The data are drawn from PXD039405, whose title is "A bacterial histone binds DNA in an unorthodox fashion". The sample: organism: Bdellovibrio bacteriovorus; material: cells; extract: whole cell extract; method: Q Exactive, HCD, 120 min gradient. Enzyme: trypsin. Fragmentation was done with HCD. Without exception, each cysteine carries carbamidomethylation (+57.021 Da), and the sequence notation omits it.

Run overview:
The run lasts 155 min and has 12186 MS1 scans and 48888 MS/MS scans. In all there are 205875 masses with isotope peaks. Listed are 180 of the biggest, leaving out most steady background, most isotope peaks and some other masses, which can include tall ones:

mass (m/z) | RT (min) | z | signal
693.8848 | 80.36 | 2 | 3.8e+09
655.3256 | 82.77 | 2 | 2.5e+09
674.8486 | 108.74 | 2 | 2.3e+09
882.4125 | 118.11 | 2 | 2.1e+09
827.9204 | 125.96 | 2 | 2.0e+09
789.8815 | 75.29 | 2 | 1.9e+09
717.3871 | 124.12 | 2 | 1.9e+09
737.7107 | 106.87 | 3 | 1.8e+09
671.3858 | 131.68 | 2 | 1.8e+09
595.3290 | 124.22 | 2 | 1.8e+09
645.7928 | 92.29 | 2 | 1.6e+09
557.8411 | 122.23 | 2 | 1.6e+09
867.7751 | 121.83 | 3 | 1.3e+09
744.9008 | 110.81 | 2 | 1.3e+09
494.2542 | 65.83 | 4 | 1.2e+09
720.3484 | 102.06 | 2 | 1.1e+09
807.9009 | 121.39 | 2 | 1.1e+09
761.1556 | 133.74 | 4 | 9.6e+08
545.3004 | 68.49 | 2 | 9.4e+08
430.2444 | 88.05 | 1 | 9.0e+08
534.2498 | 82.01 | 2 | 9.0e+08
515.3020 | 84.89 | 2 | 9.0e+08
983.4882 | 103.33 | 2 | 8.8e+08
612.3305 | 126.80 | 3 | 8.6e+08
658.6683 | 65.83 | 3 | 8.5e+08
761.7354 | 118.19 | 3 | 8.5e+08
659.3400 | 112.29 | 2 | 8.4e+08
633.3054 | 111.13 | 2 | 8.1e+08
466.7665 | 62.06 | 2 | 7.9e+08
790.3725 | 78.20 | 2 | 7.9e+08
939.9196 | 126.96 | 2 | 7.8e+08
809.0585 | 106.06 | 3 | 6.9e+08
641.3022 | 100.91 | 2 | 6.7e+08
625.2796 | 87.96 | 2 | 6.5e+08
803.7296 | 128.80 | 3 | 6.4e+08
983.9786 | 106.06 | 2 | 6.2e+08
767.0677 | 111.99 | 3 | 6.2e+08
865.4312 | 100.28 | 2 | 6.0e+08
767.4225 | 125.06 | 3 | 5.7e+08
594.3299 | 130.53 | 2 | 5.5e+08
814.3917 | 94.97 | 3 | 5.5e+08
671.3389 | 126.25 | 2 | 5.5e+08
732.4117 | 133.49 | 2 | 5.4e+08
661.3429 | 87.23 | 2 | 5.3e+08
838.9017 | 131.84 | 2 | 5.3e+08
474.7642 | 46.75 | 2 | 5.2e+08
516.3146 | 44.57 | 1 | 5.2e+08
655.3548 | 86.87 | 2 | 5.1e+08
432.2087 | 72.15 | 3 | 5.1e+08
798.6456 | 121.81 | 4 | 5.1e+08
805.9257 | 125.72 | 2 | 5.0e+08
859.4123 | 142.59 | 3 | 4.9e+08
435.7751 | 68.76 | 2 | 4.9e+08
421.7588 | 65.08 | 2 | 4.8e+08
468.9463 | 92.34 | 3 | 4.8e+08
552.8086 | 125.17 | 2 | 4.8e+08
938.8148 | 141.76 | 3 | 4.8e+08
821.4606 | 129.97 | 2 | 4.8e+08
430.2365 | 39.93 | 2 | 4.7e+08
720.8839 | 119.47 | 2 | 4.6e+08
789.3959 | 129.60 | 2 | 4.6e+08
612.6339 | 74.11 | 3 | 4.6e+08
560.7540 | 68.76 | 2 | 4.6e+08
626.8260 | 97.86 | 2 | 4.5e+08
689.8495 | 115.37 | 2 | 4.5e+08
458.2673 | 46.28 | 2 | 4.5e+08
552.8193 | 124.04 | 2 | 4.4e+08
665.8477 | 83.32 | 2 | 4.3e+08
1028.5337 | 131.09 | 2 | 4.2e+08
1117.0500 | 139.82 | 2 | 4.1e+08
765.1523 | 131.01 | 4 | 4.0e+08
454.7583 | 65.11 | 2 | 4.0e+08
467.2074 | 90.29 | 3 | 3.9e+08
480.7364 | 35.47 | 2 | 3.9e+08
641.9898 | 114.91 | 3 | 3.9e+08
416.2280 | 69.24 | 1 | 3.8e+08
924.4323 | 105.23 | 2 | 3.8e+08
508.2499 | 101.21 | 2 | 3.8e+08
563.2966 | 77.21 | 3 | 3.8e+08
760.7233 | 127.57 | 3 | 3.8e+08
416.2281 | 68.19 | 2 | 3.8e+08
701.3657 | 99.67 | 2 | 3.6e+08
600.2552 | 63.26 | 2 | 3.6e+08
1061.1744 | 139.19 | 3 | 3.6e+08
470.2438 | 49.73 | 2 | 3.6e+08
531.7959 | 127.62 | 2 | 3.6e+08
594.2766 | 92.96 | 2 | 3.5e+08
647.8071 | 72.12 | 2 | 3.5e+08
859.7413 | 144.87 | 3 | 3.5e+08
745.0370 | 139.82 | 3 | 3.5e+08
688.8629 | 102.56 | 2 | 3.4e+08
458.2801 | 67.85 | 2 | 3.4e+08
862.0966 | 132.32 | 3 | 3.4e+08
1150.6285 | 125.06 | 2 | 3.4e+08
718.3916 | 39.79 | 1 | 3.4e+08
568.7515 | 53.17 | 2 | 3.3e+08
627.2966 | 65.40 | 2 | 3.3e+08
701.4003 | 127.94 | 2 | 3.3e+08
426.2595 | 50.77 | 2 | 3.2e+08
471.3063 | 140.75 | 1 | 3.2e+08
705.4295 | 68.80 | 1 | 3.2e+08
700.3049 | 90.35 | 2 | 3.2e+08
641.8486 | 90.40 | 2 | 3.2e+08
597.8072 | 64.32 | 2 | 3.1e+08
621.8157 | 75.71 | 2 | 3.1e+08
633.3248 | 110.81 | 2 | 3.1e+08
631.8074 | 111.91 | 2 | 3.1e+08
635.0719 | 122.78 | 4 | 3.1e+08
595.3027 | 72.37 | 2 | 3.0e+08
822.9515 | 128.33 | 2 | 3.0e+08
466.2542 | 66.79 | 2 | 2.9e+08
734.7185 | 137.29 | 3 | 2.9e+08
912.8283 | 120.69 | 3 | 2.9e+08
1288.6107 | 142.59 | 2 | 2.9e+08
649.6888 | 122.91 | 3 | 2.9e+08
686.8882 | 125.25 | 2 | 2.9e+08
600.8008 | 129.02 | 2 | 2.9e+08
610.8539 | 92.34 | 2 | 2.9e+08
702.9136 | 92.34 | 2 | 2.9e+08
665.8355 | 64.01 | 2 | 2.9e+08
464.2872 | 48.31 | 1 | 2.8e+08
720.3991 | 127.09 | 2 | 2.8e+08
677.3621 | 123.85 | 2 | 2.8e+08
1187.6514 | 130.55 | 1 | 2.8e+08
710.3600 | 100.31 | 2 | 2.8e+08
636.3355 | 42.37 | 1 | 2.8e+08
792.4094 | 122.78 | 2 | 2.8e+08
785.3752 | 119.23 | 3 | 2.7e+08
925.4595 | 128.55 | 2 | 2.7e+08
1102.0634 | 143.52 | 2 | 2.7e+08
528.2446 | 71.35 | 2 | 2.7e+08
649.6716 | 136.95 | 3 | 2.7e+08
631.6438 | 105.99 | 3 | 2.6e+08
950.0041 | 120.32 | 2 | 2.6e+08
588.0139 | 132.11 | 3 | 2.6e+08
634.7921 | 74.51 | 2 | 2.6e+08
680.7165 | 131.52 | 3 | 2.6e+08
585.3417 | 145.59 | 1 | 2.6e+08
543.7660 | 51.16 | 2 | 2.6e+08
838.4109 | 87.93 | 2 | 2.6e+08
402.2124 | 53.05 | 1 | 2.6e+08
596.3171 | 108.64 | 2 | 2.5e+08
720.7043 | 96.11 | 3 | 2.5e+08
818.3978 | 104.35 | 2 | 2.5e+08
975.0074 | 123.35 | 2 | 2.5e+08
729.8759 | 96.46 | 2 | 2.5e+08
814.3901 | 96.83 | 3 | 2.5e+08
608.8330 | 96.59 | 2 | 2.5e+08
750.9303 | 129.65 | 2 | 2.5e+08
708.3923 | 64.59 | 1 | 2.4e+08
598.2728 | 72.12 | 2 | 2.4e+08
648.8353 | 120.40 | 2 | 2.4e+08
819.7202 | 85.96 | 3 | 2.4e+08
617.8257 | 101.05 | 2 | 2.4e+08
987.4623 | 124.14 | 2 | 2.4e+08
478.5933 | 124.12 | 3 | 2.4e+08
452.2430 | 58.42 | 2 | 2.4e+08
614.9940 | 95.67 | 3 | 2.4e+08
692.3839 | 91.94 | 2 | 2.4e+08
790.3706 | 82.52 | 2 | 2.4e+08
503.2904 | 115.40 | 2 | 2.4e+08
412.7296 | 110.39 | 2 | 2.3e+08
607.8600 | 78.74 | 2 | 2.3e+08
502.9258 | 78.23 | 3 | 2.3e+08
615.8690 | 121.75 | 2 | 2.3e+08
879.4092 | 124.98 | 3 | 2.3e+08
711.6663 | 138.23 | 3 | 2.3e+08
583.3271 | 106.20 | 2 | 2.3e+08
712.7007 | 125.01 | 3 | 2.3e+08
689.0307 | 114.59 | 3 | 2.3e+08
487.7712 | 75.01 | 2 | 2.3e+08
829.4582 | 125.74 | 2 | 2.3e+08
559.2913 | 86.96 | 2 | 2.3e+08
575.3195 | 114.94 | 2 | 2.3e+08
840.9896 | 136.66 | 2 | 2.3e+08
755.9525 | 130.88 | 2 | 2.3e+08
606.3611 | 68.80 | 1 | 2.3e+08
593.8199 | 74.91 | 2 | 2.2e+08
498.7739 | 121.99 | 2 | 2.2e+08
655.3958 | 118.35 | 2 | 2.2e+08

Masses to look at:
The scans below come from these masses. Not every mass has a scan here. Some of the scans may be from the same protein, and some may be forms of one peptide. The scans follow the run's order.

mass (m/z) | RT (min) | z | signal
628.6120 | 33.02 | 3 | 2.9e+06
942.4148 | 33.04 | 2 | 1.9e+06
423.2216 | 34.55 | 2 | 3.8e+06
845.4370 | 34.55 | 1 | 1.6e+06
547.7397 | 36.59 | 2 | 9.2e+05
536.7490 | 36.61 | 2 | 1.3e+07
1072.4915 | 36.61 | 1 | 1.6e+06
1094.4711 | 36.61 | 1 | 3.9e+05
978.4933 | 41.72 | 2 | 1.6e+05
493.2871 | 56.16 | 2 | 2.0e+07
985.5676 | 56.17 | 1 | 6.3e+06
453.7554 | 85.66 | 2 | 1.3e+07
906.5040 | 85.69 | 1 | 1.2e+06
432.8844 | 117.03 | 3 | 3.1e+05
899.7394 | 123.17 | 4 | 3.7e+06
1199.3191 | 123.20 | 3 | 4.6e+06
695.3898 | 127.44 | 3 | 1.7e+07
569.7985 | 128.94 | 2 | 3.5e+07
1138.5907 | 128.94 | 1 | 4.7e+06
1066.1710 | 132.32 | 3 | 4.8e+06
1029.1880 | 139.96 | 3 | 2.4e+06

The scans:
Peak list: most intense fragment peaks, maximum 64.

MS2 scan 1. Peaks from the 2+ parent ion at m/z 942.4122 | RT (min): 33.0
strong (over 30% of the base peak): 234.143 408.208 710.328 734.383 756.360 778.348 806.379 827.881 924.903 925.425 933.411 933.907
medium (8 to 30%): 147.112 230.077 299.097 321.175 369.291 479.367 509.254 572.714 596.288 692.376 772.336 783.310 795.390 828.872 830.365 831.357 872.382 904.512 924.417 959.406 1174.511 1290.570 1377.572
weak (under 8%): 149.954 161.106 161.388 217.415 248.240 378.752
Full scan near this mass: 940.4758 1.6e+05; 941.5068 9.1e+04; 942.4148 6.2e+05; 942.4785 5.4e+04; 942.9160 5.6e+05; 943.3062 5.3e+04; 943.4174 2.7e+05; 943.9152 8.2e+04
Candidate sequences:
#1 NDSIERDESQGGSTSSSK 0.99
Marked peaks:
y1+	147.112
y2+	234.143
y3+	321.175
y4+	408.208
y5+	509.254
y6+	596.288
y8+	710.328
y10+	925.425
y16++	827.881
b2+	230.077
b7+	830.365
b8+	959.406
b10+	1174.511
b3-H2O+	299.097
precursor-H2O++	933.411
precursor-NH3++	933.907

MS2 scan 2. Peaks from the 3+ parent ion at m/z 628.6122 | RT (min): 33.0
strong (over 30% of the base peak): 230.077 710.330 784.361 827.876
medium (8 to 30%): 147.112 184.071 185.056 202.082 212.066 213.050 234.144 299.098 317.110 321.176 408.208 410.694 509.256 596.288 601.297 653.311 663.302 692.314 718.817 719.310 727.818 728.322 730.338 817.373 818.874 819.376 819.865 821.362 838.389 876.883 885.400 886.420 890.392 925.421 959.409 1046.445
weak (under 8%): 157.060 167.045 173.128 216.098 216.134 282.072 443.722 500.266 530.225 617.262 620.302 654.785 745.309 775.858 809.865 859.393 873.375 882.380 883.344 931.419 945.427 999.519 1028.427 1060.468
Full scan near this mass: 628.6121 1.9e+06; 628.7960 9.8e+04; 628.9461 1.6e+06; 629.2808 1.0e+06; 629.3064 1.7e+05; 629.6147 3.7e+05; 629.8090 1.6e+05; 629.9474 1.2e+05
The same neutral mass as scan 1, in a different charge state and at about the same time. Recurring here: scan 1's y2+, y3+, y4+, y5+, y6+, y8+, y10+ and y16++.
Candidate sequences:
#1 NDSIERDESQGGSTSSSK 0.99
Marked peaks:
y1+	147.112
y2+	234.144
y3+	321.176
y4+	408.208
y5+	509.256
y6+	596.288
y7+	653.311
y8+	710.330
y9+	838.389
y10+	925.421
y13++	663.302
y14++	727.818
y15++	784.361
y16++	827.876
y17++	885.400
b2+	230.077
b3+	317.110
b8+	959.409
b9+	1046.445
y2-H2O+	216.134
y8-H2O+	692.314
y9-NH3+	821.362
y9-H2O++	410.694
y13-NH3++	654.785
y14-H2O++	718.817
y14-NH3++	719.310
y15-NH3++	775.858
y16-H2O++	818.874
y16-NH3++	819.376
y17-NH3++	876.883
b2-H2O+	212.066
b2-NH3+	213.050
b3-H2O+	299.098
b9-H2O+	1028.427
a2+	202.082
int(SQ)	216.098
y14++ M+1	728.322

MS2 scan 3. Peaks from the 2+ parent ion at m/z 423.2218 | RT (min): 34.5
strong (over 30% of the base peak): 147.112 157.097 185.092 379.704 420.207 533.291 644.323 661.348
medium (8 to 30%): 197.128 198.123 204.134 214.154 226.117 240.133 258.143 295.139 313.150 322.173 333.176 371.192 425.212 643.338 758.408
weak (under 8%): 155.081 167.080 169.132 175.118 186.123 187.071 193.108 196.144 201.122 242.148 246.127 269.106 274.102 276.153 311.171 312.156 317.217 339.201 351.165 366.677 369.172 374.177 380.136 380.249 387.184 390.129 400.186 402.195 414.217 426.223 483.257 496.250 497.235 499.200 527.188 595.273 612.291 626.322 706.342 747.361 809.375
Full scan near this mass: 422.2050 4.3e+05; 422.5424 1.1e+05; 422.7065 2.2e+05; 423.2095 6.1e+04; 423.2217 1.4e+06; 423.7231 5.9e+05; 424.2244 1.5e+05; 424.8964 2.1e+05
Candidate sequences:
#1 SPQISGEK 0.99
Marked peaks:
y1+	147.112
y2+	276.153
y3+	333.176
y4+	420.207
y5+	533.291
y6+	661.348
y7+	758.408
y7++	379.704
b2+	185.092
b3+	313.150
y2-H2O+	258.143
y4-H2O+	402.195
y6-H2O+	643.338
y6-NH3+	644.323
y6-H2O++	322.173
y7-NH3++	371.192
b2-H2O+	167.080
b3-H2O+	295.139
a2+	157.097
precursor-H2O++	414.217
int(GE)	187.071
int(PQ-CO)	198.123
int(IS)	201.122
int(QI-CO)	214.154
int(PQ)	226.117
int(QI)	242.148
int(SGE)	274.102
int(PQI)	339.201
int(ISGE)	387.184
int(PQISG)	483.257

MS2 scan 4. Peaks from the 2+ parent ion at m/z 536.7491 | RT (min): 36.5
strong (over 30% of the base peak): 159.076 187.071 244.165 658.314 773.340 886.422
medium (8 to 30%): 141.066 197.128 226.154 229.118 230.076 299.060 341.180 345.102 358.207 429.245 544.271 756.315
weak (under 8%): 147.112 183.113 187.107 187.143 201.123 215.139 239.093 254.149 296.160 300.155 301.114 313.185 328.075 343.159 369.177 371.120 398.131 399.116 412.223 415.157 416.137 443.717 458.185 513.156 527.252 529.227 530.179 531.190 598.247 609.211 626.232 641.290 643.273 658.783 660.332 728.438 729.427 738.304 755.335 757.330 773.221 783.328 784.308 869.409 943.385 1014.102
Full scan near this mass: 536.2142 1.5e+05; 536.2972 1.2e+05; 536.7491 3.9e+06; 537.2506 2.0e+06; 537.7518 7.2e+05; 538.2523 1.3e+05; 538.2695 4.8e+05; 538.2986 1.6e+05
Candidate sequences:
#1 GEIDNDANPK 0.99
Marked peaks:
y1+	147.112
y2+	244.165
y3+	358.207
y4+	429.245
y5+	544.271
y6+	658.314
y7+	773.340
y8+	886.422
y8++	443.717
b2+	187.071
b3+	300.155
b5+	529.227
y2-H2O+	226.154
y3-NH3+	341.180
y4-NH3+	412.223
y6-NH3+	641.290
y7-H2O+	755.335
y7-NH3+	756.315
a2+	159.076
int(ID-CO)	201.123
int(ID)	229.118
int(DN)	230.076
int(NDA)	301.114
int(IDN)	343.159
int(DND)	345.102
int(NDAN)	415.157
int(DNDA)	416.137
int(IDND)	458.185

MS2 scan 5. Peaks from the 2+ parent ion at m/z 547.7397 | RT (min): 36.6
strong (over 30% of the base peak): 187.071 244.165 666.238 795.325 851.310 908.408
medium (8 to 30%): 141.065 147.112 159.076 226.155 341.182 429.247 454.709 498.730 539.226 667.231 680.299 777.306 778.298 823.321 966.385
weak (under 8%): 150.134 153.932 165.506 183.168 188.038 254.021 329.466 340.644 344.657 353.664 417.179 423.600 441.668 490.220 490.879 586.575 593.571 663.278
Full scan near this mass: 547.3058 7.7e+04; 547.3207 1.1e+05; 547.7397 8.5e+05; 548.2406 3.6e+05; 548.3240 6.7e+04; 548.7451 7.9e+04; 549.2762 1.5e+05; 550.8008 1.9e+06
Against scan 4, the neutral mass is about 21.98 Da heavier. The peaks in common include that scan's b2+, y1+, y2+ and y4+. Shifted by that mass, divided by the ion's charge: scan 4's y6+ to 680.299, y7+ to 795.325, y8+ to 908.408, y8++ to 454.709.
Candidate sequences:
#1 GEIDNDANPK and a sodium ion in place of a proton (+21.982 Da), position not fixed by the fragments 0.90
Marked peaks:
y1+	147.112
y2+	244.165
y4+	429.247
y6+	680.299
y7+	795.325
y8+	908.408
y8++	454.709
b2+	187.071
b6+	666.238
b8+	851.310
y2-H2O+	226.155
y3-NH3+	341.182
y6-NH3+	663.278
y7-H2O+	777.306
y7-NH3+	778.298
a2+	159.076
a8+	823.321
precursor-NH3++	539.226

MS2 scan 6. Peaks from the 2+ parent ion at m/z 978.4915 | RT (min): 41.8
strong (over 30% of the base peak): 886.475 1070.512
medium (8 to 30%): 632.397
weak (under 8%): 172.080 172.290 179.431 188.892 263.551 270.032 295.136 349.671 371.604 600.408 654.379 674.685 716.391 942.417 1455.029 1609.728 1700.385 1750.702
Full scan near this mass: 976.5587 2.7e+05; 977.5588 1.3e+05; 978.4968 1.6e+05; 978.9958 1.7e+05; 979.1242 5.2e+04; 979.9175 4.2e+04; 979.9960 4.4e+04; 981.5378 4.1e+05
Candidate sequences: unassigned

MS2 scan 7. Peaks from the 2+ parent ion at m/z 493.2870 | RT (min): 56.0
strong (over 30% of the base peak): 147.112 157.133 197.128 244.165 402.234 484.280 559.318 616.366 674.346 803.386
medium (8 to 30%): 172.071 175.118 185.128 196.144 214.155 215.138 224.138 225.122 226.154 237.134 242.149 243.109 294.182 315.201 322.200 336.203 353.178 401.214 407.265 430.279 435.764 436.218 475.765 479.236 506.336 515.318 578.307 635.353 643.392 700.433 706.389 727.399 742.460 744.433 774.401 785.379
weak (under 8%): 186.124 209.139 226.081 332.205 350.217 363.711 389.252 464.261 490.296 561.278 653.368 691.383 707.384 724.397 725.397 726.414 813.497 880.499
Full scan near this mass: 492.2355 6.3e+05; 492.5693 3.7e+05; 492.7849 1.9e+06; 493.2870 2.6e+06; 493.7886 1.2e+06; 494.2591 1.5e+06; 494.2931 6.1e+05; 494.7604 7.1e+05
Candidate sequences:
#1 QLQTLSAPK 0.99
Marked peaks:
y1+	147.112
y2+	244.165
y3+	315.201
y4+	402.234
y5+	515.318
y6+	616.366
b2+	242.149
y2-H2O+	226.154
y7-H2O+	726.414
y7-NH3+	727.399
y7-H2O++	363.711
b2-H2O+	224.138
b2-NH3+	225.122
b3-NH3+	353.178
b7-H2O+	724.397
a2+	214.155
precursor-H2O++	484.280

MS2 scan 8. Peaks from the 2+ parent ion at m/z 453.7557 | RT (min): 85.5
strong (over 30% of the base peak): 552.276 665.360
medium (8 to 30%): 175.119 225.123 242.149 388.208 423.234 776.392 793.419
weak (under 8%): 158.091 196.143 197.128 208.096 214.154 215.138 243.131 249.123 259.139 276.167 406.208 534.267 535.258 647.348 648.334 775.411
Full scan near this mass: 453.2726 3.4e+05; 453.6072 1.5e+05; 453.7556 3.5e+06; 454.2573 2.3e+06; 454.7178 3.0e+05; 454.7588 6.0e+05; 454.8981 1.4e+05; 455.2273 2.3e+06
Candidate sequences:
#1 LQIEFTR 0.99
Marked peaks:
y1+	175.119
y2+	276.167
y3+	423.234
y4+	552.276
y5+	665.360
y6+	793.419
b2+	242.149
y1-NH3+	158.091
y2-NH3+	259.139
y3-NH3+	406.208
y4-H2O+	534.267
y5-H2O+	647.348
y5-NH3+	648.334
y6-H2O+	775.411
y6-NH3+	776.392
y6-H2O++	388.208
b2-NH3+	225.123
a2+	214.154
int(FT)	249.123

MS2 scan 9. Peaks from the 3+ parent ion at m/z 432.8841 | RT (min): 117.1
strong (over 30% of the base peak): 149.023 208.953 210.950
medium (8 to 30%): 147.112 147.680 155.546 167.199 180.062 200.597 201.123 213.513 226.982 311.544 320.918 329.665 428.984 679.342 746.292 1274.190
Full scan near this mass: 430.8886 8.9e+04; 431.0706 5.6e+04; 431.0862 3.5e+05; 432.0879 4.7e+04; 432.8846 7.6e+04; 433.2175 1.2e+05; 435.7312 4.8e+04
Candidate sequences: not identified

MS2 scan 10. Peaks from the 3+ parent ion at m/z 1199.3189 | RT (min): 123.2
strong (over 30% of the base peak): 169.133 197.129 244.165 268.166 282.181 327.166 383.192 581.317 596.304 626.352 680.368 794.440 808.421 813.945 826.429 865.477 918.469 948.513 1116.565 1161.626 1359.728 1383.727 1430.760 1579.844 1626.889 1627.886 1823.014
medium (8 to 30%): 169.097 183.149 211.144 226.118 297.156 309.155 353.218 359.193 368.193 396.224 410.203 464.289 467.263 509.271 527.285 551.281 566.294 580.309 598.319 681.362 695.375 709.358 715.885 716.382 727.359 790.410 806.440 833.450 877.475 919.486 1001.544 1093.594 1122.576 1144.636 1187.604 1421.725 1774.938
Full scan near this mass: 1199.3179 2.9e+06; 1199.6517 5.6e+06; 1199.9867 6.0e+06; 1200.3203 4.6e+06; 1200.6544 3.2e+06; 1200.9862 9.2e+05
Candidate sequences:
#1 EVAPQTTVPAVQAEPIAAPVPVAPTPAQAPAPAVDPK 0.90
Marked peaks:
y2+	244.165
y3+	359.193
y6+	626.352
y8+	794.440
y9+	865.477
y12+	1161.626
y12++	581.317
y14+	1359.728
y14++	680.368
y15+	1430.760
y15++	715.885
y17+	1626.889
y17++	813.945
y19+	1823.014
b7+	727.359
b8+	826.429
b11+	1093.594
b14+	1421.725
b7-H2O+	709.358
b8-H2O+	808.421
int(AP)	169.097
int(VP-CO)	169.133
int(PI-CO)	183.149
int(VP)	197.129
int(PI)	211.144
int(PQ)	226.118
int(VAP)	268.166
int(PIA)	282.181
int(APQ)	297.156
int(PQT-H2O)	309.155
int(PQT)	327.166
int(PIAA)	353.218
int(PAQA)	368.193
int(PAVD)	383.192
int(VAPQ)	396.224
int(PVPVA)	464.289
int(PAVQA)	467.263
int(PQTTV)	527.285
int(PAPAVD)	551.281
int(PTPAQA)	566.294
int(PAVQAE)	596.304
y15++ M+1	716.382
y17+ M+1	1627.886

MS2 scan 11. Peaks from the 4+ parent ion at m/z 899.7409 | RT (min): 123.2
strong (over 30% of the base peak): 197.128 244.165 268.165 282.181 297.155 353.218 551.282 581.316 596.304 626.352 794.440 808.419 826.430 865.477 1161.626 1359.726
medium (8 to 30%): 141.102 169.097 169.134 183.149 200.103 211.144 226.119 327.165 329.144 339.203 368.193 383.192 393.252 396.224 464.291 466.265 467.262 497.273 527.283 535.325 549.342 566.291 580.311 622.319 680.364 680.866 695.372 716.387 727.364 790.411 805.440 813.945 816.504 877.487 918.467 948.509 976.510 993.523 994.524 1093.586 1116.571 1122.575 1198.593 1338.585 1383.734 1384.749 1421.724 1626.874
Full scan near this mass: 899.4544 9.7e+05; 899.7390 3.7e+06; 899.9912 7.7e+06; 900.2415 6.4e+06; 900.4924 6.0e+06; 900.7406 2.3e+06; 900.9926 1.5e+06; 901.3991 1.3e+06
The same neutral mass as scan 10, in a different charge state and at about the same time. The peaks in common include that scan's y8+, y9+, y12+, y12++, y14+, y14++, y17+ and y17++.
Candidate sequences:
#1 EVAPQTTVPAVQAEPIAAPVPVAPTPAQAPAPAVDPK 0.90
Marked peaks:
y2+	244.165
y6+	626.352
y8+	794.440
y9+	865.477
y10++	497.273
y12+	1161.626
y12++	581.316
y14+	1359.726
y14++	680.364
y17+	1626.874
y17++	813.945
b7+	727.364
b8+	826.430
b10+	994.524
b11+	1093.586
b14+	1421.724
b8-H2O+	808.419
b10-H2O+	976.510
int(AP-CO)	141.102
int(AP)	169.097
int(VP-CO)	169.134
int(PI-CO)	183.149
int(VP)	197.128
int(QA)	200.103
int(PI)	211.144
int(PQ)	226.119
int(VAP)	268.165
int(PIA)	282.181
int(APQ)	297.155
int(PQT)	327.165
int(QAE)	329.144
int(AAPV)	339.203
int(PIAA)	353.218
int(PAQA)	368.193
int(PAVD)	383.192
int(PVPV)	393.252
int(VAPQ)	396.224
int(PVAPT)	466.265
int(PAVQA)	467.262
int(PQTTV)	527.283
int(PIAAPV)	549.342
int(PAPAVD)	551.282
int(PTPAQA)	566.291
int(PAVQAE)	596.304
y14++ M+1	680.866

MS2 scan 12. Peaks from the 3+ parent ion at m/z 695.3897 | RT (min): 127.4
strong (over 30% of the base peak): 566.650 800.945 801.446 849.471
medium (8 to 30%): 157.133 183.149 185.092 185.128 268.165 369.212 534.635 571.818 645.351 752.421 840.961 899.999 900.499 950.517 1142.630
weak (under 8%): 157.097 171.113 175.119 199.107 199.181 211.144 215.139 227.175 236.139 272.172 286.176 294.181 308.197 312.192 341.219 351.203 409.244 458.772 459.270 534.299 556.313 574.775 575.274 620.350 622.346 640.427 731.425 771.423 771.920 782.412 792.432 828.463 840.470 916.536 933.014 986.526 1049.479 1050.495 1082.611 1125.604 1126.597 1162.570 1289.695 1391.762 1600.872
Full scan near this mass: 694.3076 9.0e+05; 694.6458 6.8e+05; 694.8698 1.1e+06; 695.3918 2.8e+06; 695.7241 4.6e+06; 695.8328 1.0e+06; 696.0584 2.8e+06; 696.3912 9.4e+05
Candidate sequences:
#1 ALTTPPLTFPEFEVLRPR 0.99
Marked peaks:
y1+	175.119
y2+	272.172
y5+	640.427
y7+	916.536
y7++	458.772
y9+	1142.630
y9++	571.818
y10+	1289.695
y10++	645.351
y12++	752.421
y13+	1600.872
y13++	800.945
y14++	849.471
y15++	899.999
y16++	950.517
b2+	185.128
b3+	286.176
y9-NH3+	1125.604
y13-NH3++	792.432
y14-H2O++	840.470
y14-NH3++	840.961
b3-H2O+	268.165
b4-H2O+	369.212
a2+	157.133
int(TP-CO)	171.113
int(PL-CO)	183.149
int(TP)	199.107
int(PL)	211.144
int(LT)	215.139
int(PLT-H2O)	294.181
int(PPL)	308.197
int(PLT)	312.192
int(TPPL)	409.244
int(PPLTF)	556.313
y13++ M+1	801.446
y15++ M+1	900.499

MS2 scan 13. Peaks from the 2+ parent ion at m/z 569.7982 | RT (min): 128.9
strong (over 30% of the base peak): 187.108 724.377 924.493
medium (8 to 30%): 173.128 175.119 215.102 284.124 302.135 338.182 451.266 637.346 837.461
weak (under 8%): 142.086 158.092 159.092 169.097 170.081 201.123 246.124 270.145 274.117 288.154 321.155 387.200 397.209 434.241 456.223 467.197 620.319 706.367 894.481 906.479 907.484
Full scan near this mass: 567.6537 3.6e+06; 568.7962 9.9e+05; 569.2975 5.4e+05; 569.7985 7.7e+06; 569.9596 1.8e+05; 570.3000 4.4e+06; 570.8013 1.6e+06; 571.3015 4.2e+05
Candidate sequences:
#1 DVSLSWLYR 0.99
Marked peaks:
y1+	175.119
y2+	338.182
y3+	451.266
y4+	637.346
y5+	724.377
y6+	837.461
y7+	924.493
b2+	215.102
b3+	302.135
y1-NH3+	158.092
y2-NH3+	321.155
y3-NH3+	434.241
y4-NH3+	620.319
y5-H2O+	706.367
y7-H2O+	906.479
b3-H2O+	284.124
b4-H2O+	397.209
a2+	187.108
int(SL-CO)	173.128
int(SL)	201.123
int(SW-CO)	246.124
int(SLS-H2O)	270.145
int(SW)	274.117
int(SLS)	288.154
int(LSW)	387.200
imm. W	159.092
y7-H2O+ M+1	907.484

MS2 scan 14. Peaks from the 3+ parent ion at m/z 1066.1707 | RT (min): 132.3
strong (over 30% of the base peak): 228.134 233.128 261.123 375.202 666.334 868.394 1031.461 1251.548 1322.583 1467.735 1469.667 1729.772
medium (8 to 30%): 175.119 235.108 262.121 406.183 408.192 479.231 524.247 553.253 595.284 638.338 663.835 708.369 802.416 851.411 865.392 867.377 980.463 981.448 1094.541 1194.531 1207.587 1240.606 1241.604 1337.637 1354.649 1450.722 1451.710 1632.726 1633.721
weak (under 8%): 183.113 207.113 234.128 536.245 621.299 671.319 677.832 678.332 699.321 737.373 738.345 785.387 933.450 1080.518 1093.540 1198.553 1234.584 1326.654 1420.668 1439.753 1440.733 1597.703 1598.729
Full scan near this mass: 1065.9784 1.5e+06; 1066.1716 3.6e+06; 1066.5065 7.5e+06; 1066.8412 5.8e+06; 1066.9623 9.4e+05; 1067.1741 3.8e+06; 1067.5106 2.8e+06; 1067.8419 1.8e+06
Candidate sequences:
#1 INFIENAPGHNFIPYFAGYYCLAGYER 0.99
Marked peaks:
y1+	175.119
y4+	524.247
y5+	595.284
y6+	708.369
y7+	868.394
y8+	1031.461
y9+	1194.531
y10+	1251.548
y11+	1322.583
y12+	1469.667
y13+	1632.726
y14+	1729.772
y14++	865.392
b2+	228.134
b3+	375.202
b7+	802.416
b10+	1093.540
b11+	1207.587
b12+	1354.649
b12++	677.832
b13+	1467.735
b7-NH3+	785.387
b12-NH3+	1337.637
b13-NH3+	1450.722
a12+	1326.654
a13+	1439.753
int(PY-CO)	233.128
int(PY)	261.123
int(PGHN)	406.183
int(PYF)	408.192
int(PYFA)	479.231
int(PGHNF)	553.253
int(PGHNFI)	666.334
b12++ M+1	678.332
b10+ M+1	1094.541
y13+ M+1	1633.721

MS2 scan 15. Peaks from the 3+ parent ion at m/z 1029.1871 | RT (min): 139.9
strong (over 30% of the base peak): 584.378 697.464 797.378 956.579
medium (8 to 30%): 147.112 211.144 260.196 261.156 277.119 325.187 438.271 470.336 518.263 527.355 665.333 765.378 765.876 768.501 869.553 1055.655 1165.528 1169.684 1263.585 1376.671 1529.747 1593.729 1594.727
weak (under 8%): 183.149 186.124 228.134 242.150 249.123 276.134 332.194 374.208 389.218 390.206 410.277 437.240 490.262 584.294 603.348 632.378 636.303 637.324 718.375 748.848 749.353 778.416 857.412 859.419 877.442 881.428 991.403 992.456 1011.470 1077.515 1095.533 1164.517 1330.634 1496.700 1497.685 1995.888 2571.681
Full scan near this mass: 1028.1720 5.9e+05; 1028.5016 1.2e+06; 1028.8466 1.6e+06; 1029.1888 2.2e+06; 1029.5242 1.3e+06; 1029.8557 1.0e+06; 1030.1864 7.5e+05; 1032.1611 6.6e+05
Candidate sequences:
#1 FELGAFLSTEYAENDDLNVSTAIGGPLIK picked at isotope +1 0.98
Marked peaks:
y1+	147.112
y2+	260.196
y4+	470.336
y5+	527.355
y6+	584.378
y7+	697.464
y8+	768.501
y9+	869.553
y10+	956.579
y11+	1055.655
y12+	1169.684
b2+	277.119
b3+	390.206
b5+	518.263
b6+	665.333
b7+	778.416
b10+	1095.533
b10-H2O+	1077.515
a2+	249.123
int(PL-CO)	183.149
int(PL)	211.144
int(LN)	228.134
int(LGA)	242.150
int(GAF)	276.134
int(IGGP)	325.187
int(LGAF)	389.218

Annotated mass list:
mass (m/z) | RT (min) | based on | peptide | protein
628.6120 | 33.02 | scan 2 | NDSIERDESQGGSTSSSK | Outer membrane protein beta-barrel domain-containing protein (Q6MID6)
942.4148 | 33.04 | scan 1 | NDSIERDESQGGSTSSSK | Outer membrane protein beta-barrel domain-containing protein (Q6MID6)
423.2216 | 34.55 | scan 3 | SPQISGEK | Outer membrane protein beta-barrel domain-containing protein (Q6MID6)
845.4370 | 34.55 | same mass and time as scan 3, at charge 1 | SPQISGEK | Outer membrane protein beta-barrel domain-containing protein (Q6MID6)
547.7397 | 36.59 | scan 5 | GEIDNDANPK, carrying a sodium ion in place of a proton (+21.982 Da) at an undetermined site | Outer membrane protein beta-barrel domain-containing protein (Q6MID6)
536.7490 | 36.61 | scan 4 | GEIDNDANPK | Outer membrane protein beta-barrel domain-containing protein (Q6MID6)
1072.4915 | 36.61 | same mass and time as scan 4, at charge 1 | GEIDNDANPK | Outer membrane protein beta-barrel domain-containing protein (Q6MID6)
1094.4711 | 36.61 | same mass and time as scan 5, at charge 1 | GEIDNDANPK, carrying a sodium ion in place of a proton (+21.982 Da) at an undetermined site | Outer membrane protein beta-barrel domain-containing protein (Q6MID6)
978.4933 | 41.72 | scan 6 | unknown | -
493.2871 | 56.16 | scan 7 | QLQTLSAPK | Outer membrane protein beta-barrel domain-containing protein (Q6MID6)
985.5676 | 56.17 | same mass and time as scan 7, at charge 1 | QLQTLSAPK | Outer membrane protein beta-barrel domain-containing protein (Q6MID6)
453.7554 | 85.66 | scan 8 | LQIEFTR | Outer membrane protein beta-barrel domain-containing protein (Q6MID6)
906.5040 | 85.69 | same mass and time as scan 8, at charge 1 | LQIEFTR | Outer membrane protein beta-barrel domain-containing protein (Q6MID6)
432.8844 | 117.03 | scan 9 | unknown | -
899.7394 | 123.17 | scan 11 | EVAPQTTVPAVQAEPIAAPVPVAPTPAQAPAPAVDPK | Outer membrane protein beta-barrel domain-containing protein (Q6MID6)
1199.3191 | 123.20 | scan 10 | EVAPQTTVPAVQAEPIAAPVPVAPTPAQAPAPAVDPK | Outer membrane protein beta-barrel domain-containing protein (Q6MID6)
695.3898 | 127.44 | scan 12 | ALTTPPLTFPEFEVLRPR | Outer membrane protein beta-barrel domain-containing protein (Q6MID6)
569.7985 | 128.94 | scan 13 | DVSLSWLYR | Outer membrane protein beta-barrel domain-containing protein (Q6MID6)
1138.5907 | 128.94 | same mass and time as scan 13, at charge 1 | DVSLSWLYR | Outer membrane protein beta-barrel domain-containing protein (Q6MID6)
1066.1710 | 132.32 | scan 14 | INFIENAPGHNFIPYFAGYYCLAGYER | Outer membrane protein beta-barrel domain-containing protein (Q6MID6)
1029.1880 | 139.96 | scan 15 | FELGAFLSTEYAENDDLNVSTAIGGPLIK picked at isotope +1 | Outer membrane protein beta-barrel domain-containing protein (Q6MID6)

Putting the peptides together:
- Scans 1, 2, 3, 4, 5, 7, 8, 10, 11, 12, 13, 14 and 15: 10 peptides of Outer membrane protein beta-barrel domain-containing protein (Bd3226, Q6MID6). These scans cover residues 40-76, 90-98, 113-165, 171-177, 182-237 and 278-287 of its 305 residues.